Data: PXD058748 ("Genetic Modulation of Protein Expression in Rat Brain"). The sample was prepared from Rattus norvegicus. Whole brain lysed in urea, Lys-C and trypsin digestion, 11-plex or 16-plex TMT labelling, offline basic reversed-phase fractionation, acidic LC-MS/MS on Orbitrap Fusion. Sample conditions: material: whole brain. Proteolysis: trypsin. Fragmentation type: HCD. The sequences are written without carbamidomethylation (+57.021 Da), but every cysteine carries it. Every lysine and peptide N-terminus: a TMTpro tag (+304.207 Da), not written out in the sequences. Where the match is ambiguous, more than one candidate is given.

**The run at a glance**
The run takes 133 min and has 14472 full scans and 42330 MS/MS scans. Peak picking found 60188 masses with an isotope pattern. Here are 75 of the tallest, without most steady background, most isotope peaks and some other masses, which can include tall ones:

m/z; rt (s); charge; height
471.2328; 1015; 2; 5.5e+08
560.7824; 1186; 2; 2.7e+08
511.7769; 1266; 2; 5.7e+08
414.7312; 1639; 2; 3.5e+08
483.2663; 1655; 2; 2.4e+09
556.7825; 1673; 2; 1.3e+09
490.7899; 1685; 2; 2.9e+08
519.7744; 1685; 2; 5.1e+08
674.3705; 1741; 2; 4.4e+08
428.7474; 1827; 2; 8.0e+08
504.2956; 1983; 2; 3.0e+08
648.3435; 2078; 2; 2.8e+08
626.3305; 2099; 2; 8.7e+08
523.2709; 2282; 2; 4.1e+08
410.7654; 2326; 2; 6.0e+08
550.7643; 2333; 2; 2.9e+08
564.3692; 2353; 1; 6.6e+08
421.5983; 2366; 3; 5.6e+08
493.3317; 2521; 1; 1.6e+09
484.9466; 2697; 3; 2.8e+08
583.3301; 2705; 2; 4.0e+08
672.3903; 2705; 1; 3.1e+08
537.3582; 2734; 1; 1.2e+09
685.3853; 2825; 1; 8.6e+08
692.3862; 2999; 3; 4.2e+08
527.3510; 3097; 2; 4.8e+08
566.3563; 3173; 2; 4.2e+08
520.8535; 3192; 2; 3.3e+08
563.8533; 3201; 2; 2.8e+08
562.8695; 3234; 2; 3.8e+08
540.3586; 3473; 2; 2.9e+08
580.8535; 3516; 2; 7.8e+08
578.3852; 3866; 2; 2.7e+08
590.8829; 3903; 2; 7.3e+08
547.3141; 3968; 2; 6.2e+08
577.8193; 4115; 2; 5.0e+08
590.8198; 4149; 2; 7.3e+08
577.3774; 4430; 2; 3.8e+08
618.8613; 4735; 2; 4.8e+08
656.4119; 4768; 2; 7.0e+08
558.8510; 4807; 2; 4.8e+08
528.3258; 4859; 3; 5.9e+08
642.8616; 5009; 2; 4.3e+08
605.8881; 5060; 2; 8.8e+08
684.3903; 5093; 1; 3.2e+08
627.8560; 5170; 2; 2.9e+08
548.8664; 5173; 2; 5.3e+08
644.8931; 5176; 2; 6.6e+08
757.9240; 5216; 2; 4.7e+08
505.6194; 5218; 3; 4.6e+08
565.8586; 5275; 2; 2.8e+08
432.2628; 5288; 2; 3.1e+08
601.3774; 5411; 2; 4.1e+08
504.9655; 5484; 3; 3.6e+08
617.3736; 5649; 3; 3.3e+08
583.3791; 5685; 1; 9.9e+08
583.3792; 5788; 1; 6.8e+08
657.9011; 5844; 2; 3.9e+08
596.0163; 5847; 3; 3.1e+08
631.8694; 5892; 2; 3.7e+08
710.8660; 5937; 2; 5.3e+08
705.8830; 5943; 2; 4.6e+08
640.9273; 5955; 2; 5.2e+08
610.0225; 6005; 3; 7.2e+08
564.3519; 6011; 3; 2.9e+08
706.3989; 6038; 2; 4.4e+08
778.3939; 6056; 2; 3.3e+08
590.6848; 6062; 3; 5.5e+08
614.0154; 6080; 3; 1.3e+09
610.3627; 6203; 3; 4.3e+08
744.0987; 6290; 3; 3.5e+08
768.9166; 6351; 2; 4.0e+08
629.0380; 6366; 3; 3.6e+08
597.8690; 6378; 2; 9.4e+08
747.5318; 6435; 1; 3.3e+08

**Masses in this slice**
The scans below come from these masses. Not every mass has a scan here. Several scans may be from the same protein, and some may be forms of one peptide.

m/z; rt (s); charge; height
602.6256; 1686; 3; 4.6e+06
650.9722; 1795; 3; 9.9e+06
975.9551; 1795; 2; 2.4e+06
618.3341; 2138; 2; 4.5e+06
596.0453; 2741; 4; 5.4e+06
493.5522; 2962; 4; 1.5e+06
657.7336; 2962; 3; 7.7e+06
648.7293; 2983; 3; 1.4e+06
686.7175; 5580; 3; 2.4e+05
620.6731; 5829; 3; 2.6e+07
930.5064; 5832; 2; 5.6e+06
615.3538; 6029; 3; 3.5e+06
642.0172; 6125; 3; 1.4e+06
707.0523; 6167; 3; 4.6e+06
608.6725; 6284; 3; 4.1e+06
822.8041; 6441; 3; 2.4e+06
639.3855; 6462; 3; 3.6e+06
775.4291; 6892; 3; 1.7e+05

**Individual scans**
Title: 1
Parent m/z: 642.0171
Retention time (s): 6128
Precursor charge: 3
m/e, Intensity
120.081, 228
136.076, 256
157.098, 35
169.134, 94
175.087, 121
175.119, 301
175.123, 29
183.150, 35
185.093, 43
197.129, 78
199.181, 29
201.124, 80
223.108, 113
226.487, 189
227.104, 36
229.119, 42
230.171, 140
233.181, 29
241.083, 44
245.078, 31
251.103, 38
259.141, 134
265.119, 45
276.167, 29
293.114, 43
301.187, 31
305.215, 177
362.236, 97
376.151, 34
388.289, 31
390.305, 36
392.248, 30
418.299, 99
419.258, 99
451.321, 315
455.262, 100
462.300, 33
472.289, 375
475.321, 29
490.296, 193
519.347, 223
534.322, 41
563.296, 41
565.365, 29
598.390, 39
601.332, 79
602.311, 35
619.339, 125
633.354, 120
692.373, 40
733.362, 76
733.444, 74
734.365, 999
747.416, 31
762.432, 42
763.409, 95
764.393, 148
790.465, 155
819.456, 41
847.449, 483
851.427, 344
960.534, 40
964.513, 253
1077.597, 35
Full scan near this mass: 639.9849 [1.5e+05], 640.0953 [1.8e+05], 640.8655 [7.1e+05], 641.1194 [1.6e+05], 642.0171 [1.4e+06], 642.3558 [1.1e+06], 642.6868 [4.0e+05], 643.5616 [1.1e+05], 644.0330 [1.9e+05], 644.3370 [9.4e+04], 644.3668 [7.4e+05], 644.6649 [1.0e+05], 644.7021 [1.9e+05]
Call: GQEDLILSYEPVTR
Assignment confidence: very strong, 99%
Ions assigned:
| m/z | ion |
|---|---|
| 175.119 | y1 |
| 276.167 | y2 |
| 472.289 | y4 |
| 601.332 | y5 |
| 764.393 | y6 |
| 851.427 | y7 |
| 964.513 | y8 |
| 1077.597 | y9 |
| 362.236 | b1 |
| 490.296 | b2 |
| 619.339 | b3 |
| 734.365 | b4 |
| 847.449 | b5 |
| 960.534 | b6 |
| 259.141 | y2-NH3 |
| 455.262 | y4-NH3 |
| 602.311 | b3-NH3 |
| 462.300 | a2 |
| 819.456 | a5 |
| 169.134 | internal PV-CO |
| 197.129 | internal PV |
| 201.124 | internal LS |
| 223.108 | internal SY-CO |
| 227.104 | internal EP |
| 229.119 | internal DL |
| 245.078 | internal ED |
| 251.103 | internal SY |
| 265.119 | internal YE-CO |
| 293.114 | internal YE |
| 136.076 | immonium Y |
| 305.215 | intact tag |

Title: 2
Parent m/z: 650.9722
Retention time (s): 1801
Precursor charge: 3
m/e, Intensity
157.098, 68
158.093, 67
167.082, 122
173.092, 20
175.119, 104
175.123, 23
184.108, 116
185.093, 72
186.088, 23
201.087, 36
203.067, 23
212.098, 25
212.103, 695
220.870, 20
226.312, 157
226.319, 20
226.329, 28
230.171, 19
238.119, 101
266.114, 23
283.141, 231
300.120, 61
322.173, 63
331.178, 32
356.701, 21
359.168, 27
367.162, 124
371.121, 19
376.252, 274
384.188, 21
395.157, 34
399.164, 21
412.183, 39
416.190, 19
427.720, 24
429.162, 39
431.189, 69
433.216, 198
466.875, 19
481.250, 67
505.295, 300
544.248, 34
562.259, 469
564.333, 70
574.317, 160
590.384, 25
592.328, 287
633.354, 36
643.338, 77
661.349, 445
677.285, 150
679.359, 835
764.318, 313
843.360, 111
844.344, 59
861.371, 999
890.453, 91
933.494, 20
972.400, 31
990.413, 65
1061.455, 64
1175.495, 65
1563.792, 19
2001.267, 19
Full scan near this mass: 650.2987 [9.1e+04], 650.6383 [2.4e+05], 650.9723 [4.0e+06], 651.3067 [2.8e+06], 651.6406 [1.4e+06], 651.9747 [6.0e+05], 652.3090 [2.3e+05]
Call: AESSPNAEPSDEGNSR
Assignment confidence: very strong, 99%
Ions assigned:
| m/z | ion |
|---|---|
| 175.119 | y1 |
| 433.216 | y4 |
| 562.259 | y5 |
| 677.285 | y6 |
| 764.318 | y7 |
| 861.371 | y8 |
| 431.189 | y8^2 |
| 990.413 | y9 |
| 1061.455 | y10 |
| 1175.495 | y11 |
| 376.252 | b1 |
| 505.295 | b2 |
| 592.328 | b3 |
| 679.359 | b4 |
| 890.453 | b6 |
| 158.093 | y1-NH3 |
| 359.168 | y3-NH3 |
| 416.190 | y4-NH3 |
| 544.248 | y5-H2O |
| 843.360 | y8-H2O |
| 844.344 | y8-NH3 |
| 972.400 | y9-H2O |
| 574.317 | b3-H2O |
| 661.349 | b4-H2O |
| 564.333 | a3 |
| 157.098 | internal SP-CO |
| 167.082 | internal SP-H2O |
| 173.092 | internal AE-CO |
| 184.108 | internal PN-CO |
| 185.093 | internal SP |
| 186.088 | internal NA |
| 201.087 | internal AE |
| 203.067 | internal SD |
| 212.103 | internal PN |
| 283.141 | internal PNA |
| 300.120 | internal PSD |
| 412.183 | internal PNAE |
| 429.162 | internal EPSD |

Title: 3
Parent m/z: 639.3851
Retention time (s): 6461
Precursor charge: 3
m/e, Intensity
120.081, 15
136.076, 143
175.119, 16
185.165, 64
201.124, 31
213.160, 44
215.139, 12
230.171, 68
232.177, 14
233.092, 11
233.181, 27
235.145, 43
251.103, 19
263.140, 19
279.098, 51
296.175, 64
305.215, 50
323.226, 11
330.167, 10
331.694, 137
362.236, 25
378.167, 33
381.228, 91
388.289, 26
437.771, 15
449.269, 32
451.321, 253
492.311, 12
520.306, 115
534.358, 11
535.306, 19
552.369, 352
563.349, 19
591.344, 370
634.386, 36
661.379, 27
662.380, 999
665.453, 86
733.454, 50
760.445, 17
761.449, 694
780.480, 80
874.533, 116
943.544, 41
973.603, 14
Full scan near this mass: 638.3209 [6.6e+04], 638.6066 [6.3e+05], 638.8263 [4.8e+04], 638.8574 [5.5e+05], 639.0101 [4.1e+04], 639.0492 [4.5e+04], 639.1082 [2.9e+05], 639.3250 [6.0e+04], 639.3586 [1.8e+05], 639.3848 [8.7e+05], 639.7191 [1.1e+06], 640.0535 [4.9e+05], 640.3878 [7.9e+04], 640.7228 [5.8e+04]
Call: GSAAAVIVYDITK
Assignment confidence: very strong, 99%
Ions assigned:
| m/z | ion |
|---|---|
| 451.321 | y1 |
| 552.369 | y2 |
| 665.453 | y3 |
| 780.480 | y4 |
| 943.544 | y5 |
| 362.236 | b1 |
| 449.269 | b2 |
| 520.306 | b3 |
| 591.344 | b4 |
| 662.380 | b5 |
| 761.449 | b6 |
| 874.533 | b7 |
| 973.603 | b8 |
| 534.358 | y2-H2O |
| 492.311 | a3 |
| 563.349 | a4 |
| 634.386 | a5 |
| 733.454 | a6 |
| 185.165 | internal VI-CO |
| 213.160 | internal VI |
| 215.139 | internal IT |
| 235.145 | internal VY-CO |
| 251.103 | internal YD-CO |
| 263.140 | internal VY |
| 279.098 | internal YD |
| 330.167 | internal DIT |
| 378.167 | internal VYD |
| 136.076 | immonium Y |
| 305.215 | intact tag |

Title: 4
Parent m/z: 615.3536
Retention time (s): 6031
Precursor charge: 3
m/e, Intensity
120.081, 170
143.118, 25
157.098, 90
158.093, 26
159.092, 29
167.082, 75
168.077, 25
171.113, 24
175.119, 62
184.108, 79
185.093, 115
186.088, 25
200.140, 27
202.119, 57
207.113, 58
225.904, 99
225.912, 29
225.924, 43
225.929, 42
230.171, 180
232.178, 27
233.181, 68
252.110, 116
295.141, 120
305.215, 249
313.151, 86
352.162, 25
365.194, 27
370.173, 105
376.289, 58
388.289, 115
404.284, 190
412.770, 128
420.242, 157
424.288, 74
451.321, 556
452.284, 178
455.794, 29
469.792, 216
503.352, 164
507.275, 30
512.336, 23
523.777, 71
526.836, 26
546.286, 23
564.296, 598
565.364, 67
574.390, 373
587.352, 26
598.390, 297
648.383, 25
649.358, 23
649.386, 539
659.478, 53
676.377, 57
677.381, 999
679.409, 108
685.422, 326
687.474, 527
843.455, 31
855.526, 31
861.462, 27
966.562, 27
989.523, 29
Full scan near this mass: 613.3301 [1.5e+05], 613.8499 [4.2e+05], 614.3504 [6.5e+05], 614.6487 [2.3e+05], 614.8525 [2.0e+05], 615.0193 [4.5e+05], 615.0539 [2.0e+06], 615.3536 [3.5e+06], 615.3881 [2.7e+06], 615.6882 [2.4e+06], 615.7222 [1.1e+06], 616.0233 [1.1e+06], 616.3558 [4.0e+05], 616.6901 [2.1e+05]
Call: DSGLPSQGLSFK
Assignment confidence: very strong, 99%
Ions assigned:
| m/z | ion |
|---|---|
| 451.321 | y1 |
| 598.390 | y2 |
| 685.422 | y3 |
| 855.526 | y5 |
| 420.242 | b1 |
| 507.275 | b2 |
| 564.296 | b3 |
| 677.381 | b4 |
| 861.462 | b6 |
| 989.523 | b7 |
| 966.562 | y6-NH3 |
| 546.286 | b3-H2O |
| 843.455 | b6-H2O |
| 649.386 | a4 |
| 295.141 | internal PSQ-H2O |
| 313.151 | internal PSQ |
| 370.173 | internal PSQG |
| 120.081 | immonium F |
| 305.215 | intact tag |

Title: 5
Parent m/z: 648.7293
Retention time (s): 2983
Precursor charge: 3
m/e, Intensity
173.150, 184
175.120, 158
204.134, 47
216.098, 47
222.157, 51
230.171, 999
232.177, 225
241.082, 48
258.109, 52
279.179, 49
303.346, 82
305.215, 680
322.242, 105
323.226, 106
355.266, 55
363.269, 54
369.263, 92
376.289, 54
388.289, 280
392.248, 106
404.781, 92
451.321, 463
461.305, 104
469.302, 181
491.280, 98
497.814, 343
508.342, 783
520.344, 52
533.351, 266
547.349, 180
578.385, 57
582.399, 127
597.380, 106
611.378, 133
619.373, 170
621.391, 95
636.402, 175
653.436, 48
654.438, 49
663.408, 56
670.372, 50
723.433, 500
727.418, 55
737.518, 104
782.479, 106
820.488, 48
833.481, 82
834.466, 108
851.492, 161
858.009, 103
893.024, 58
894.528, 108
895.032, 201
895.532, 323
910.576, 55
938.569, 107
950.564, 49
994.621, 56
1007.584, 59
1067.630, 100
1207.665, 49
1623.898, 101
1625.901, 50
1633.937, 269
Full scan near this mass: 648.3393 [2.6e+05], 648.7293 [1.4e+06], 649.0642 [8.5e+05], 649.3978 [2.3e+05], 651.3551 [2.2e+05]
Call: KAEGVQSQGK
Assignment confidence: very strong, 99%
Ions assigned:
| m/z | ion |
|---|---|
| 451.321 | y1 |
| 508.342 | y2 |
| 636.402 | y3 |
| 723.433 | y4 |
| 851.492 | y5 |
| 950.564 | y6 |
| 1007.584 | y7 |
| 1207.665 | y9 |
| 737.518 | b1 |
| 369.263 | b1^2 |
| 404.781 | b2^2 |
| 469.302 | b3^2 |
| 994.621 | b4 |
| 497.814 | b4^2 |
| 547.349 | b5^2 |
| 611.378 | b6^2 |
| 619.373 | y3-NH3 |
| 833.481 | y5-H2O |
| 834.466 | y5-NH3 |
| 258.109 | internal AEG |
| 305.215 | intact tag |

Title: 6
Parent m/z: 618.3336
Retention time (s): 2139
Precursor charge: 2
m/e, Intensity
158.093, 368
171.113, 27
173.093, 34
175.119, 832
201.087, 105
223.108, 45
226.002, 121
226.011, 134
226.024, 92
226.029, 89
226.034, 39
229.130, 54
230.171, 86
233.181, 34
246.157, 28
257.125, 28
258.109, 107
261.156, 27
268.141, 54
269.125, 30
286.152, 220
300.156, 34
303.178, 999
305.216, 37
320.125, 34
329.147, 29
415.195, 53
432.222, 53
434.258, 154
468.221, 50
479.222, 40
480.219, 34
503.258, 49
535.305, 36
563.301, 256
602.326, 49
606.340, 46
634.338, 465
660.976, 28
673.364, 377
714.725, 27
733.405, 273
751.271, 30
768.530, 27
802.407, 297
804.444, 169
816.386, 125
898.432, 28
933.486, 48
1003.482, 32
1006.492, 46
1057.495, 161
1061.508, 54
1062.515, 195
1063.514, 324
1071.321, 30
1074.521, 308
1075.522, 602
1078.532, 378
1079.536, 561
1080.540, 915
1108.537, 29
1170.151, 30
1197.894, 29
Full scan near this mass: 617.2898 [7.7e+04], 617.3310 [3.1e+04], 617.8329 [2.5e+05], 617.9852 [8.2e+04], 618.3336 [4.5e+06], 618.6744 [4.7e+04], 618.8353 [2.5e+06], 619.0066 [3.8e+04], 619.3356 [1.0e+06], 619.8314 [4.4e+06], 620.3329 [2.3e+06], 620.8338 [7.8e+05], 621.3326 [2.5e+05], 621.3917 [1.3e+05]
Call: EEAVAEGAR
Assignment confidence: very strong, 99%
Ions assigned:
| m/z | ion |
|---|---|
| 175.119 | y1 |
| 246.157 | y2 |
| 303.178 | y3 |
| 432.222 | y4 |
| 503.258 | y5 |
| 602.326 | y6 |
| 673.364 | y7 |
| 802.407 | y8 |
| 434.258 | b1 |
| 563.301 | b2 |
| 634.338 | b3 |
| 733.405 | b4 |
| 804.444 | b5 |
| 933.486 | b6 |
| 158.093 | y1-NH3 |
| 229.130 | y2-NH3 |
| 286.152 | y3-NH3 |
| 415.195 | y4-NH3 |
| 535.305 | a2 |
| 606.340 | a3 |
| 171.113 | internal AV |
| 173.093 | internal EA-CO |
| 201.087 | internal EA |
| 258.109 | internal AEG |
| 300.156 | internal EAV |
| 329.147 | internal AEGA |
| 305.216 | intact tag |

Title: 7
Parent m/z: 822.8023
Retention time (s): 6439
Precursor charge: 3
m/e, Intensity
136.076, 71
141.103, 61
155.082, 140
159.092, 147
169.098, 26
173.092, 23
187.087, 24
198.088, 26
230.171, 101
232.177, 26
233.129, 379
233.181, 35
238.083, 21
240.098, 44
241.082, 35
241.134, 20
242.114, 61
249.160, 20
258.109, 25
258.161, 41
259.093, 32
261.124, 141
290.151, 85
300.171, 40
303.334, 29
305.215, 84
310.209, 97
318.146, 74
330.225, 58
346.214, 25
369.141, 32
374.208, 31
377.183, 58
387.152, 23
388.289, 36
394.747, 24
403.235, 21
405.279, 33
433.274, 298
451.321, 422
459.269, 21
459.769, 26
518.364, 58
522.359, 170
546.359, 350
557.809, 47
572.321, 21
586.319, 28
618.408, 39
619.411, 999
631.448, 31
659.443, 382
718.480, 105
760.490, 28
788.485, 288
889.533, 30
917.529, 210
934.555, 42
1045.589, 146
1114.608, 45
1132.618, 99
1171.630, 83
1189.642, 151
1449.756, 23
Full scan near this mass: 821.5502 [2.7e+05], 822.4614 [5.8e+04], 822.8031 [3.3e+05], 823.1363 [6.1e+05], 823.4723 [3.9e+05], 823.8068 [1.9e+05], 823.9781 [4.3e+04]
Call: QIIEEQSGPYIWVPAK
Assignment confidence: very strong, 99%
Ions assigned:
| m/z | ion |
|---|---|
| 451.321 | y1 |
| 522.359 | y2 |
| 619.411 | y3 |
| 310.209 | y3^2 |
| 718.480 | y4 |
| 433.274 | b1 |
| 546.359 | b2 |
| 659.443 | b3 |
| 788.485 | b4 |
| 917.529 | b5 |
| 1045.589 | b6 |
| 1132.618 | b7 |
| 1189.642 | b8 |
| 1449.756 | b10 |
| 1114.608 | b7-H2O |
| 1171.630 | b8-H2O |
| 405.279 | a1 |
| 518.364 | a2 |
| 631.448 | a3 |
| 760.490 | a4 |
| 889.533 | a5 |
| 141.103 | internal PA-CO |
| 155.082 | internal GP |
| 169.098 | internal PA |
| 233.129 | internal PY-CO |
| 240.098 | internal EQ-H2O |
| 241.082 | internal EE-H2O |
| 242.114 | internal SGP |
| 258.109 | internal EQ |
| 259.093 | internal EE |
| 261.124 | internal PY |
| 300.171 | internal IW |
| 318.146 | internal GPY |
| 369.141 | internal EEQ-H2O |
| 374.208 | internal PYI |
| 387.152 | internal EEQ |
| 136.076 | immonium Y |
| 159.092 | immonium W |
| 305.215 | intact tag |

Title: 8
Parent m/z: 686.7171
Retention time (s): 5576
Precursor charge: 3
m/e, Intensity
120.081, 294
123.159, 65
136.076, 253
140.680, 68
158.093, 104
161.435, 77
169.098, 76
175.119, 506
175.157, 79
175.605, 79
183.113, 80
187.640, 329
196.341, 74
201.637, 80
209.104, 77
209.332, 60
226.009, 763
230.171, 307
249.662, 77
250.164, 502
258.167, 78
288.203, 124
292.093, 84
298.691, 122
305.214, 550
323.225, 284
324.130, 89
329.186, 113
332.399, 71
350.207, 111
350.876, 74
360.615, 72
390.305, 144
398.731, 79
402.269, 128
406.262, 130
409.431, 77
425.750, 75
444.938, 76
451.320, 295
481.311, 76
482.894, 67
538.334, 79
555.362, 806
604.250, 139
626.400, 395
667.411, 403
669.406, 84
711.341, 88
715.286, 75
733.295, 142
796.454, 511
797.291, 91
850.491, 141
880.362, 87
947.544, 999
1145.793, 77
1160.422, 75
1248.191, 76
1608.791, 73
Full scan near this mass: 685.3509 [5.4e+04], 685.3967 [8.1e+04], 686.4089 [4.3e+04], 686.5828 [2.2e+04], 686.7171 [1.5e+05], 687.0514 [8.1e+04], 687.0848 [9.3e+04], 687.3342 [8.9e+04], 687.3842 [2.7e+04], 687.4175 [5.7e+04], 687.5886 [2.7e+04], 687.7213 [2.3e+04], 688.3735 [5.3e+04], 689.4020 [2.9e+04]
Call: PPPAEVTDPSHAPAVLR
Assignment confidence: very strong, 99%
Ions assigned:
| m/z | ion |
|---|---|
| 175.119 | y1 |
| 288.203 | y2 |
| 555.362 | y5 |
| 626.400 | y6 |
| 850.491 | y8 |
| 425.750 | y8^2 |
| 947.544 | y9 |
| 402.269 | b1 |
| 667.411 | b4 |
| 796.454 | b5 |
| 158.093 | y1-NH3 |
| 538.334 | y5-NH3 |
| 481.311 | b2-H2O |
| 305.214 | intact tag |

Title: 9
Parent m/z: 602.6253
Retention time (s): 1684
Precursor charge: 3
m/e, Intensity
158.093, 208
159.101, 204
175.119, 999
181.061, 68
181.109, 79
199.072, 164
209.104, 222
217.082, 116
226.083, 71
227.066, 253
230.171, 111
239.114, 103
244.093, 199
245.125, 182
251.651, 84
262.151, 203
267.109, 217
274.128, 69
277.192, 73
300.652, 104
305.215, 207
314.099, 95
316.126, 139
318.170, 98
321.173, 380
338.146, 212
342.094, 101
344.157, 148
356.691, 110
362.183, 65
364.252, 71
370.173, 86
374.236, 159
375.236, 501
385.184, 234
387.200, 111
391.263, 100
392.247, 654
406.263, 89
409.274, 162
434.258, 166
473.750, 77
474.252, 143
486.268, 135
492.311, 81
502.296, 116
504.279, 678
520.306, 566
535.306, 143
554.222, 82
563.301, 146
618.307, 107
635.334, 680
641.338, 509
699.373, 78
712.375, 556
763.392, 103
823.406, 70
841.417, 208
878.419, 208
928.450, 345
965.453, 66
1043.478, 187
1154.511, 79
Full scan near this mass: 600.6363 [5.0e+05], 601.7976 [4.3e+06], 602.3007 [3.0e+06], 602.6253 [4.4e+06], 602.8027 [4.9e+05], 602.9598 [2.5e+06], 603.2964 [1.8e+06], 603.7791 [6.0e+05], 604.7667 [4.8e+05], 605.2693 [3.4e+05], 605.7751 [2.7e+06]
Call: SQDQDSEAHELSR
Assignment confidence: very strong, 99%
Ions assigned:
| m/z | ion |
|---|---|
| 175.119 | y1 |
| 262.151 | y2 |
| 375.236 | y3 |
| 504.279 | y4 |
| 641.338 | y5 |
| 321.173 | y5^2 |
| 712.375 | y6 |
| 356.691 | y6^2 |
| 841.417 | y7 |
| 928.450 | y8 |
| 1043.478 | y9 |
| 392.247 | b1 |
| 520.306 | b2 |
| 635.334 | b3 |
| 763.392 | b4 |
| 878.419 | b5 |
| 965.453 | b6 |
| 158.093 | y1-NH3 |
| 245.125 | y2-NH3 |
| 486.268 | y4-H2O |
| 823.406 | y7-H2O |
| 1154.511 | y10-NH3 |
| 502.296 | b2-H2O |
| 618.307 | b3-NH3 |
| 364.252 | a1 |
| 492.311 | a2 |
| 181.109 | internal AH-CO |
| 199.072 | internal SE-H2O |
| 209.104 | internal AH |
| 217.082 | internal SE |
| 239.114 | internal HE-CO |
| 244.093 | internal QD |
| 267.109 | internal HE |
| 338.146 | internal EAH |
| 305.215 | intact tag |

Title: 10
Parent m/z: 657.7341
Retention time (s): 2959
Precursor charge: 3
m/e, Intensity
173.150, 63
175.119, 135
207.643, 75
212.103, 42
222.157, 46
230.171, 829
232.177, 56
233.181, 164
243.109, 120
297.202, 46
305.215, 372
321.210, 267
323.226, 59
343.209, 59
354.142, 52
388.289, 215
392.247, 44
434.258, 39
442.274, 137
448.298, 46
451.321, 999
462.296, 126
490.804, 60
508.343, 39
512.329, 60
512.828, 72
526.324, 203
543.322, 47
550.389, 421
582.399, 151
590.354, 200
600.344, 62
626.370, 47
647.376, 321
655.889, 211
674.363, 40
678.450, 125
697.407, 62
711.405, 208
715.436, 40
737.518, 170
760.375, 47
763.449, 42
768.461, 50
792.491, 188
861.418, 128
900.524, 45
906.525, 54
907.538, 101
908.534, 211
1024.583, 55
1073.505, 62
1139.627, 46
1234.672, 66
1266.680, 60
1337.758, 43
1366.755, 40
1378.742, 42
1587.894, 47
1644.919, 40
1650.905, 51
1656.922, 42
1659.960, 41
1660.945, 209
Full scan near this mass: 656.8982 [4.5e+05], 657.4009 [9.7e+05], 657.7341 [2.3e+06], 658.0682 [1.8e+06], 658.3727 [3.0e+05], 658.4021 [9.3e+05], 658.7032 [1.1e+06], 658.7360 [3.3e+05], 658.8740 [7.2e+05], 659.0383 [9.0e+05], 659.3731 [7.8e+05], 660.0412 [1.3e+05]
Call: KGEGAQNQVK
Assignment confidence: very strong, 99%
Ions assigned:
| m/z | ion |
|---|---|
| 451.321 | y1 |
| 550.389 | y2 |
| 678.450 | y3 |
| 792.491 | y4 |
| 1234.672 | y9 |
| 737.518 | b1 |
| 462.296 | b3^2 |
| 490.804 | b4^2 |
| 526.324 | b5^2 |
| 590.354 | b6^2 |
| 647.376 | b7^2 |
| 711.405 | b8^2 |
| 305.215 | intact tag |

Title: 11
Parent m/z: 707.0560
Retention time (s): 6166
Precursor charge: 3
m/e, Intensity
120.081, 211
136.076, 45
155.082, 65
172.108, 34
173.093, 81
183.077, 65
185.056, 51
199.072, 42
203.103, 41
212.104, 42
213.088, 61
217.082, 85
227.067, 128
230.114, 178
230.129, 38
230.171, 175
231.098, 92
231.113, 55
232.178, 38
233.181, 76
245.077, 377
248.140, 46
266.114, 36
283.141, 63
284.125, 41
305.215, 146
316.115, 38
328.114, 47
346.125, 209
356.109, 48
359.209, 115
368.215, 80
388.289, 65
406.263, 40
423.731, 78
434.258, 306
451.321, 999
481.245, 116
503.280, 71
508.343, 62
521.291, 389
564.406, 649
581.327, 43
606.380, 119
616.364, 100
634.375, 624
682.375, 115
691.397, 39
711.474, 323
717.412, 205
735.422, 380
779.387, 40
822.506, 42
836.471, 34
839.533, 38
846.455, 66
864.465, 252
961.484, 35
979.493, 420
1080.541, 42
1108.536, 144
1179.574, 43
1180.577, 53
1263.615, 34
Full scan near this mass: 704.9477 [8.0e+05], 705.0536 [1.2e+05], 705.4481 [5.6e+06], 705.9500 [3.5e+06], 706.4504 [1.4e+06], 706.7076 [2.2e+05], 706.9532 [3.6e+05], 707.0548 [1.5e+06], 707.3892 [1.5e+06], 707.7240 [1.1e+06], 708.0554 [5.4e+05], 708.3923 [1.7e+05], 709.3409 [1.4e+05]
Call: ESLTEDEATQFLK
Assignment confidence: very strong, 99%
Ions assigned:
| m/z | ion |
|---|---|
| 451.321 | y1 |
| 564.406 | y2 |
| 711.474 | y3 |
| 839.533 | y4 |
| 434.258 | b1 |
| 521.291 | b2 |
| 634.375 | b3 |
| 735.422 | b4 |
| 864.465 | b5 |
| 979.493 | b6 |
| 1108.536 | b7 |
| 1179.574 | b8 |
| 822.506 | y4-NH3 |
| 503.280 | b2-H2O |
| 616.364 | b3-H2O |
| 717.412 | b4-H2O |
| 846.455 | b5-H2O |
| 961.484 | b6-H2O |
| 406.263 | a1 |
| 606.380 | a3 |
| 836.471 | a5 |
| 1080.541 | a7 |
| 155.082 | internal AT-H2O |
| 173.093 | internal AT |
| 203.103 | internal TE-CO |
| 212.104 | internal TQ-H2O |
| 213.088 | internal TE-H2O |
| 217.082 | internal ED-CO |
| 227.067 | internal ED-H2O |
| 230.114 | internal TQ |
| 231.098 | internal TE |
| 245.077 | internal ED |
| 316.115 | internal DEA |
| 328.114 | internal TED-H2O |
| 346.125 | internal TED |
| 120.081 | immonium F |
| 305.215 | intact tag |
| 1180.577 | b8 M+1 |

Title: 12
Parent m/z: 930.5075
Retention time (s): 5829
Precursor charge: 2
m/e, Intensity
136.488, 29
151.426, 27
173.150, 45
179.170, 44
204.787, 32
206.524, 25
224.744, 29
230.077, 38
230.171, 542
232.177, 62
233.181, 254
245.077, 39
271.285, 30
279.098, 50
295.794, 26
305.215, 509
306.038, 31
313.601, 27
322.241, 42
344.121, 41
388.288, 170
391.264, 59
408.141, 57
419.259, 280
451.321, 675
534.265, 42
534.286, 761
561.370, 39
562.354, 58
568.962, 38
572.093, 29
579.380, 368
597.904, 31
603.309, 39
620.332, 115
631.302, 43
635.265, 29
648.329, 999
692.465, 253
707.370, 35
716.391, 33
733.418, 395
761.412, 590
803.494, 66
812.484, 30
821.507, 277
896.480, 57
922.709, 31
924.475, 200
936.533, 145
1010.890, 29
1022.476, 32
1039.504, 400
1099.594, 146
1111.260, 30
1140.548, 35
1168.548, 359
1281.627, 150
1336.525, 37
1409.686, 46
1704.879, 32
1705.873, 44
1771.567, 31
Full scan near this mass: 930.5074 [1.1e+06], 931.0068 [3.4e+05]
Call: NDNIYDELQK
Assignment confidence: very strong, 99%
Ions assigned:
| m/z | ion |
|---|---|
| 451.321 | y1 |
| 579.380 | y2 |
| 692.465 | y3 |
| 821.507 | y4 |
| 936.533 | y5 |
| 1099.594 | y6 |
| 419.259 | b1 |
| 534.286 | b2 |
| 648.329 | b3 |
| 761.412 | b4 |
| 924.475 | b5 |
| 1039.504 | b6 |
| 1168.548 | b7 |
| 1281.627 | b8 |
| 1409.686 | b9 |
| 561.370 | y2-H2O |
| 562.354 | y2-NH3 |
| 803.494 | y4-H2O |
| 631.302 | b3-NH3 |
| 1022.476 | b6-NH3 |
| 391.264 | a1 |
| 620.332 | a3 |
| 733.418 | a4 |
| 896.480 | a5 |
| 1140.548 | a7 |
| 230.077 | internal DN |
| 245.077 | internal DE |
| 279.098 | internal YD |
| 408.141 | internal YDE |
| 305.215 | intact tag |

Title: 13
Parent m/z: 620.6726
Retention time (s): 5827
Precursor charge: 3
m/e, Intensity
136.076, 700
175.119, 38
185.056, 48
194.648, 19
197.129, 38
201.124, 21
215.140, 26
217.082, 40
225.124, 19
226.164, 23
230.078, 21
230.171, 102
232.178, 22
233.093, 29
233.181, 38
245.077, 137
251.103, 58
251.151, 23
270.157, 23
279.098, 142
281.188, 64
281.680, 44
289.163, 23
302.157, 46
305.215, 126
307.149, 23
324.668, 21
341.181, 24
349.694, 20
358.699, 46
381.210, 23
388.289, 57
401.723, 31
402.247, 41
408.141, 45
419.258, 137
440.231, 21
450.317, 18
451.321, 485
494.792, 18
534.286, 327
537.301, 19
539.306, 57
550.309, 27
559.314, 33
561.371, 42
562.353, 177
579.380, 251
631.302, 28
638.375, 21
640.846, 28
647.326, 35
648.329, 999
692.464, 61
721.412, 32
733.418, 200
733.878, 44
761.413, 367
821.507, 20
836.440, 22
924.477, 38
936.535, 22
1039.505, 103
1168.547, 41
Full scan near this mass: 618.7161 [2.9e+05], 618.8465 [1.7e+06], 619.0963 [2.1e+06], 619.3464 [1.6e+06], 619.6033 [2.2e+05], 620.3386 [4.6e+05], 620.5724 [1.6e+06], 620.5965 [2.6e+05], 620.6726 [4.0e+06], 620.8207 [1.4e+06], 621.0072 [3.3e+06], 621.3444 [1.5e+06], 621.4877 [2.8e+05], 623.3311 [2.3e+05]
The same neutral mass as scan 12, in a different charge state and at about the same time. Recurring here: that scan's b5, b6, b7, y1, y2, y3, y4 and y5.
Call: NDNIYDELQK
Assignment confidence: very strong, 99%
Ions assigned:
| m/z | ion |
|---|---|
| 451.321 | y1 |
| 226.164 | y1^2 |
| 579.380 | y2 |
| 692.464 | y3 |
| 821.507 | y4 |
| 936.535 | y5 |
| 550.309 | y6^2 |
| 419.258 | b1 |
| 534.286 | b2 |
| 648.329 | b3 |
| 761.413 | b4 |
| 924.477 | b5 |
| 1039.505 | b6 |
| 1168.547 | b7 |
| 561.371 | y2-H2O |
| 562.353 | y2-NH3 |
| 281.680 | y2-NH3^2 |
| 631.302 | b3-NH3 |
| 733.418 | a4 |
| 217.082 | internal DE-CO |
| 230.078 | internal DN |
| 245.077 | internal DE |
| 251.103 | internal YD-CO |
| 279.098 | internal YD |
| 408.141 | internal YDE |
| 136.076 | immonium Y |
| 305.215 | intact tag |

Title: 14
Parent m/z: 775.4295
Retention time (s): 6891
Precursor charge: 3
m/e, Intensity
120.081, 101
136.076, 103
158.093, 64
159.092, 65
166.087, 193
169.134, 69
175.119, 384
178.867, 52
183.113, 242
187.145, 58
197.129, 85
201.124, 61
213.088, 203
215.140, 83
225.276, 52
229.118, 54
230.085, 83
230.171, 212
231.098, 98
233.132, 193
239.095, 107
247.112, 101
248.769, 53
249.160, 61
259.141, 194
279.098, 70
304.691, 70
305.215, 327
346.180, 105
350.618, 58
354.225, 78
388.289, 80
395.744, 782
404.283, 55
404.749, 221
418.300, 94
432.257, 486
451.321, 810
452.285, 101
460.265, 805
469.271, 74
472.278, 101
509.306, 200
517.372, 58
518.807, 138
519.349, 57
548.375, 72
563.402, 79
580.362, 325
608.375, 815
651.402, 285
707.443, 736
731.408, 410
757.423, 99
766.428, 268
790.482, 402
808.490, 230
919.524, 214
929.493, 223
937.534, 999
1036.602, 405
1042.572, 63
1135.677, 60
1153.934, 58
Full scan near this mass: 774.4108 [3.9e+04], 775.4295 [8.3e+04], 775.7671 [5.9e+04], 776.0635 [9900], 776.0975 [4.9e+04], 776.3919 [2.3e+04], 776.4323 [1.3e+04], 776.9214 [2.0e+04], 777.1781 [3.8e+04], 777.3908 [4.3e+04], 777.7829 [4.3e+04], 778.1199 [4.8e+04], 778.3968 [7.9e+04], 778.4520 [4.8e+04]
Call: FGVVTEVVM(ox)IYDAEK
Assignment confidence: very strong, 99%
Ions assigned:
| m/z | ion |
|---|---|
| 451.321 | y1 |
| 580.362 | y2 |
| 651.402 | y3 |
| 766.428 | y4 |
| 929.493 | y5 |
| 1042.572 | y6 |
| 452.285 | b1 |
| 509.306 | b2 |
| 608.375 | b3 |
| 707.443 | b4 |
| 808.490 | b5 |
| 937.534 | b6 |
| 1036.602 | b7 |
| 1135.677 | b8 |
| 790.482 | b5-H2O |
| 919.524 | b6-H2O |
| 183.113 | internal VT-H2O |
| 201.124 | internal VT |
| 213.088 | internal TE-H2O |
| 229.118 | internal EV |
| 231.098 | internal TE |
| 247.112 | internal VM(ox) |
| 279.098 | internal YD |
| 346.180 | internal VVM(ox) |
| 120.081 | immonium F |
| 136.076 | immonium Y |
| 305.215 | intact tag |

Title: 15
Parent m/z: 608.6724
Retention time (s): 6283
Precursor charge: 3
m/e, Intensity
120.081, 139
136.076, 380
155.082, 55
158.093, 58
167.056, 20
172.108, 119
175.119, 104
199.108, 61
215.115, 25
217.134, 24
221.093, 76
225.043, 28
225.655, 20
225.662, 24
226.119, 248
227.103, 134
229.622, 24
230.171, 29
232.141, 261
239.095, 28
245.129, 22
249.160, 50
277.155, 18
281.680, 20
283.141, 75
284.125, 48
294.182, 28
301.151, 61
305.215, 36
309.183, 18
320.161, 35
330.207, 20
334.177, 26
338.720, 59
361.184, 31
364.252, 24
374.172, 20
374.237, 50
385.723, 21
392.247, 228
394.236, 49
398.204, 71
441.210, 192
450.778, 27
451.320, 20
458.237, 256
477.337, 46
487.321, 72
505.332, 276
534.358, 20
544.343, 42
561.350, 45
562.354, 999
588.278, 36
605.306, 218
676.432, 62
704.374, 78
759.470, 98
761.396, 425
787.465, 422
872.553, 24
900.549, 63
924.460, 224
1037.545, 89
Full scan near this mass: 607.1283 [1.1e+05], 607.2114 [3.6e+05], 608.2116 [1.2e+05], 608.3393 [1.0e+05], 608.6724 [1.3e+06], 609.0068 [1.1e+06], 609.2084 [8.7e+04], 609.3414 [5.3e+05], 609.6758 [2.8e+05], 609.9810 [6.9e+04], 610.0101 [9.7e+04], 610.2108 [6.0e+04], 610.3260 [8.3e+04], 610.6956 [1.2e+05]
Call: SLGPQLYGVFPEGR
Assignment confidence: very strong, 99%
Ions assigned:
| m/z | ion |
|---|---|
| 175.119 | y1 |
| 232.141 | y2 |
| 361.184 | y3 |
| 458.237 | y4 |
| 229.622 | y4^2 |
| 605.306 | y5 |
| 704.374 | y6 |
| 761.396 | y7 |
| 924.460 | y8 |
| 1037.545 | y9 |
| 392.247 | b1 |
| 505.332 | b2 |
| 562.354 | b3 |
| 787.465 | b5 |
| 900.549 | b6 |
| 158.093 | y1-NH3 |
| 215.115 | y2-NH3 |
| 441.210 | y4-NH3 |
| 588.278 | y5-NH3 |
| 487.321 | b2-H2O |
| 544.343 | b3-H2O |
| 364.252 | a1 |
| 477.337 | a2 |
| 534.358 | a3 |
| 759.470 | a5 |
| 872.553 | a6 |
| 155.082 | internal GP |
| 199.108 | internal PE-CO |
| 217.134 | internal FP-CO |
| 221.093 | internal YG |
| 226.119 | internal PQ |
| 227.103 | internal PE |
| 245.129 | internal FP |
| 249.160 | internal LY-CO |
| 277.155 | internal LY |
| 283.141 | internal GPQ |
| 284.125 | internal PEG |
| 320.161 | internal YGV |
| 334.177 | internal LYG |
| 374.172 | internal FPE |
| 120.081 | immonium F |
| 136.076 | immonium Y |
| 305.215 | intact tag |

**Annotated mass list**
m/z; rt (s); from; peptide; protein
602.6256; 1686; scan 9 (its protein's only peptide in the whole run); SQDQDSEAHELSR; Zc3h18 (rests on one peptide)
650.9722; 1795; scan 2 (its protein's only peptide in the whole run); AESSPNAEPSDEGNSR; Sparcl1 (rests on one peptide)
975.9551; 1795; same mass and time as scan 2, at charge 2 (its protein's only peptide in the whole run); AESSPNAEPSDEGNSR; Sparcl1 (rests on one peptide)
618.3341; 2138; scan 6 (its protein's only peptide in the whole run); EEAVAEGAR; Irf2bp1 (rests on one peptide)
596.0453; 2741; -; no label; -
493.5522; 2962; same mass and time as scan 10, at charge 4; KGEGAQNQVK; Rrbp1
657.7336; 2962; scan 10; KGEGAQNQVK; Rrbp1
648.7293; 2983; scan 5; KAEGVQSQGK; Rrbp1
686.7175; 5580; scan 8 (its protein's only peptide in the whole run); PPPAEVTDPSHAPAVLR; Zbtb4 (rests on one peptide)
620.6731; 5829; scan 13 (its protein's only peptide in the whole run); NDNIYDELQK; Fhit (rests on one peptide)
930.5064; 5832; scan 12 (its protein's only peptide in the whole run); NDNIYDELQK; Fhit (rests on one peptide)
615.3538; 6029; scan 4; DSGLPSQGLSFK; Dlg2
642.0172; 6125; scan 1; GQEDLILSYEPVTR; Dlg2
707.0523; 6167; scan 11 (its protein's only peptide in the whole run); ESLTEDEATQFLK; Dapk3 (rests on one peptide)
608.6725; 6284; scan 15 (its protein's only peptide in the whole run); SLGPQLYGVFPEGR; Chkb (rests on one peptide)
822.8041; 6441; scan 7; QIIEEQSGPYIWVPAK; Dlg1
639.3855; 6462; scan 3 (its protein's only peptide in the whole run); GSAAAVIVYDITK; Rab31 (rests on one peptide)
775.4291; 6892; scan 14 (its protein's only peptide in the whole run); FGVVTEVVM(ox)IYDAEK; Dazap1 (rests on one peptide)

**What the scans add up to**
- Scans 1 and 4: 2 peptides of Disks large homolog 2 (Dlg2, Q63622). These scans cover residues 552-563 and 643-656 of its 852 residues.
- Scans 5 and 10: 2 peptides of Ribosome-binding protein 1 (Rrbp1, F1M853). These scans cover residues 230-239 and 551-560 of its 1453 residues.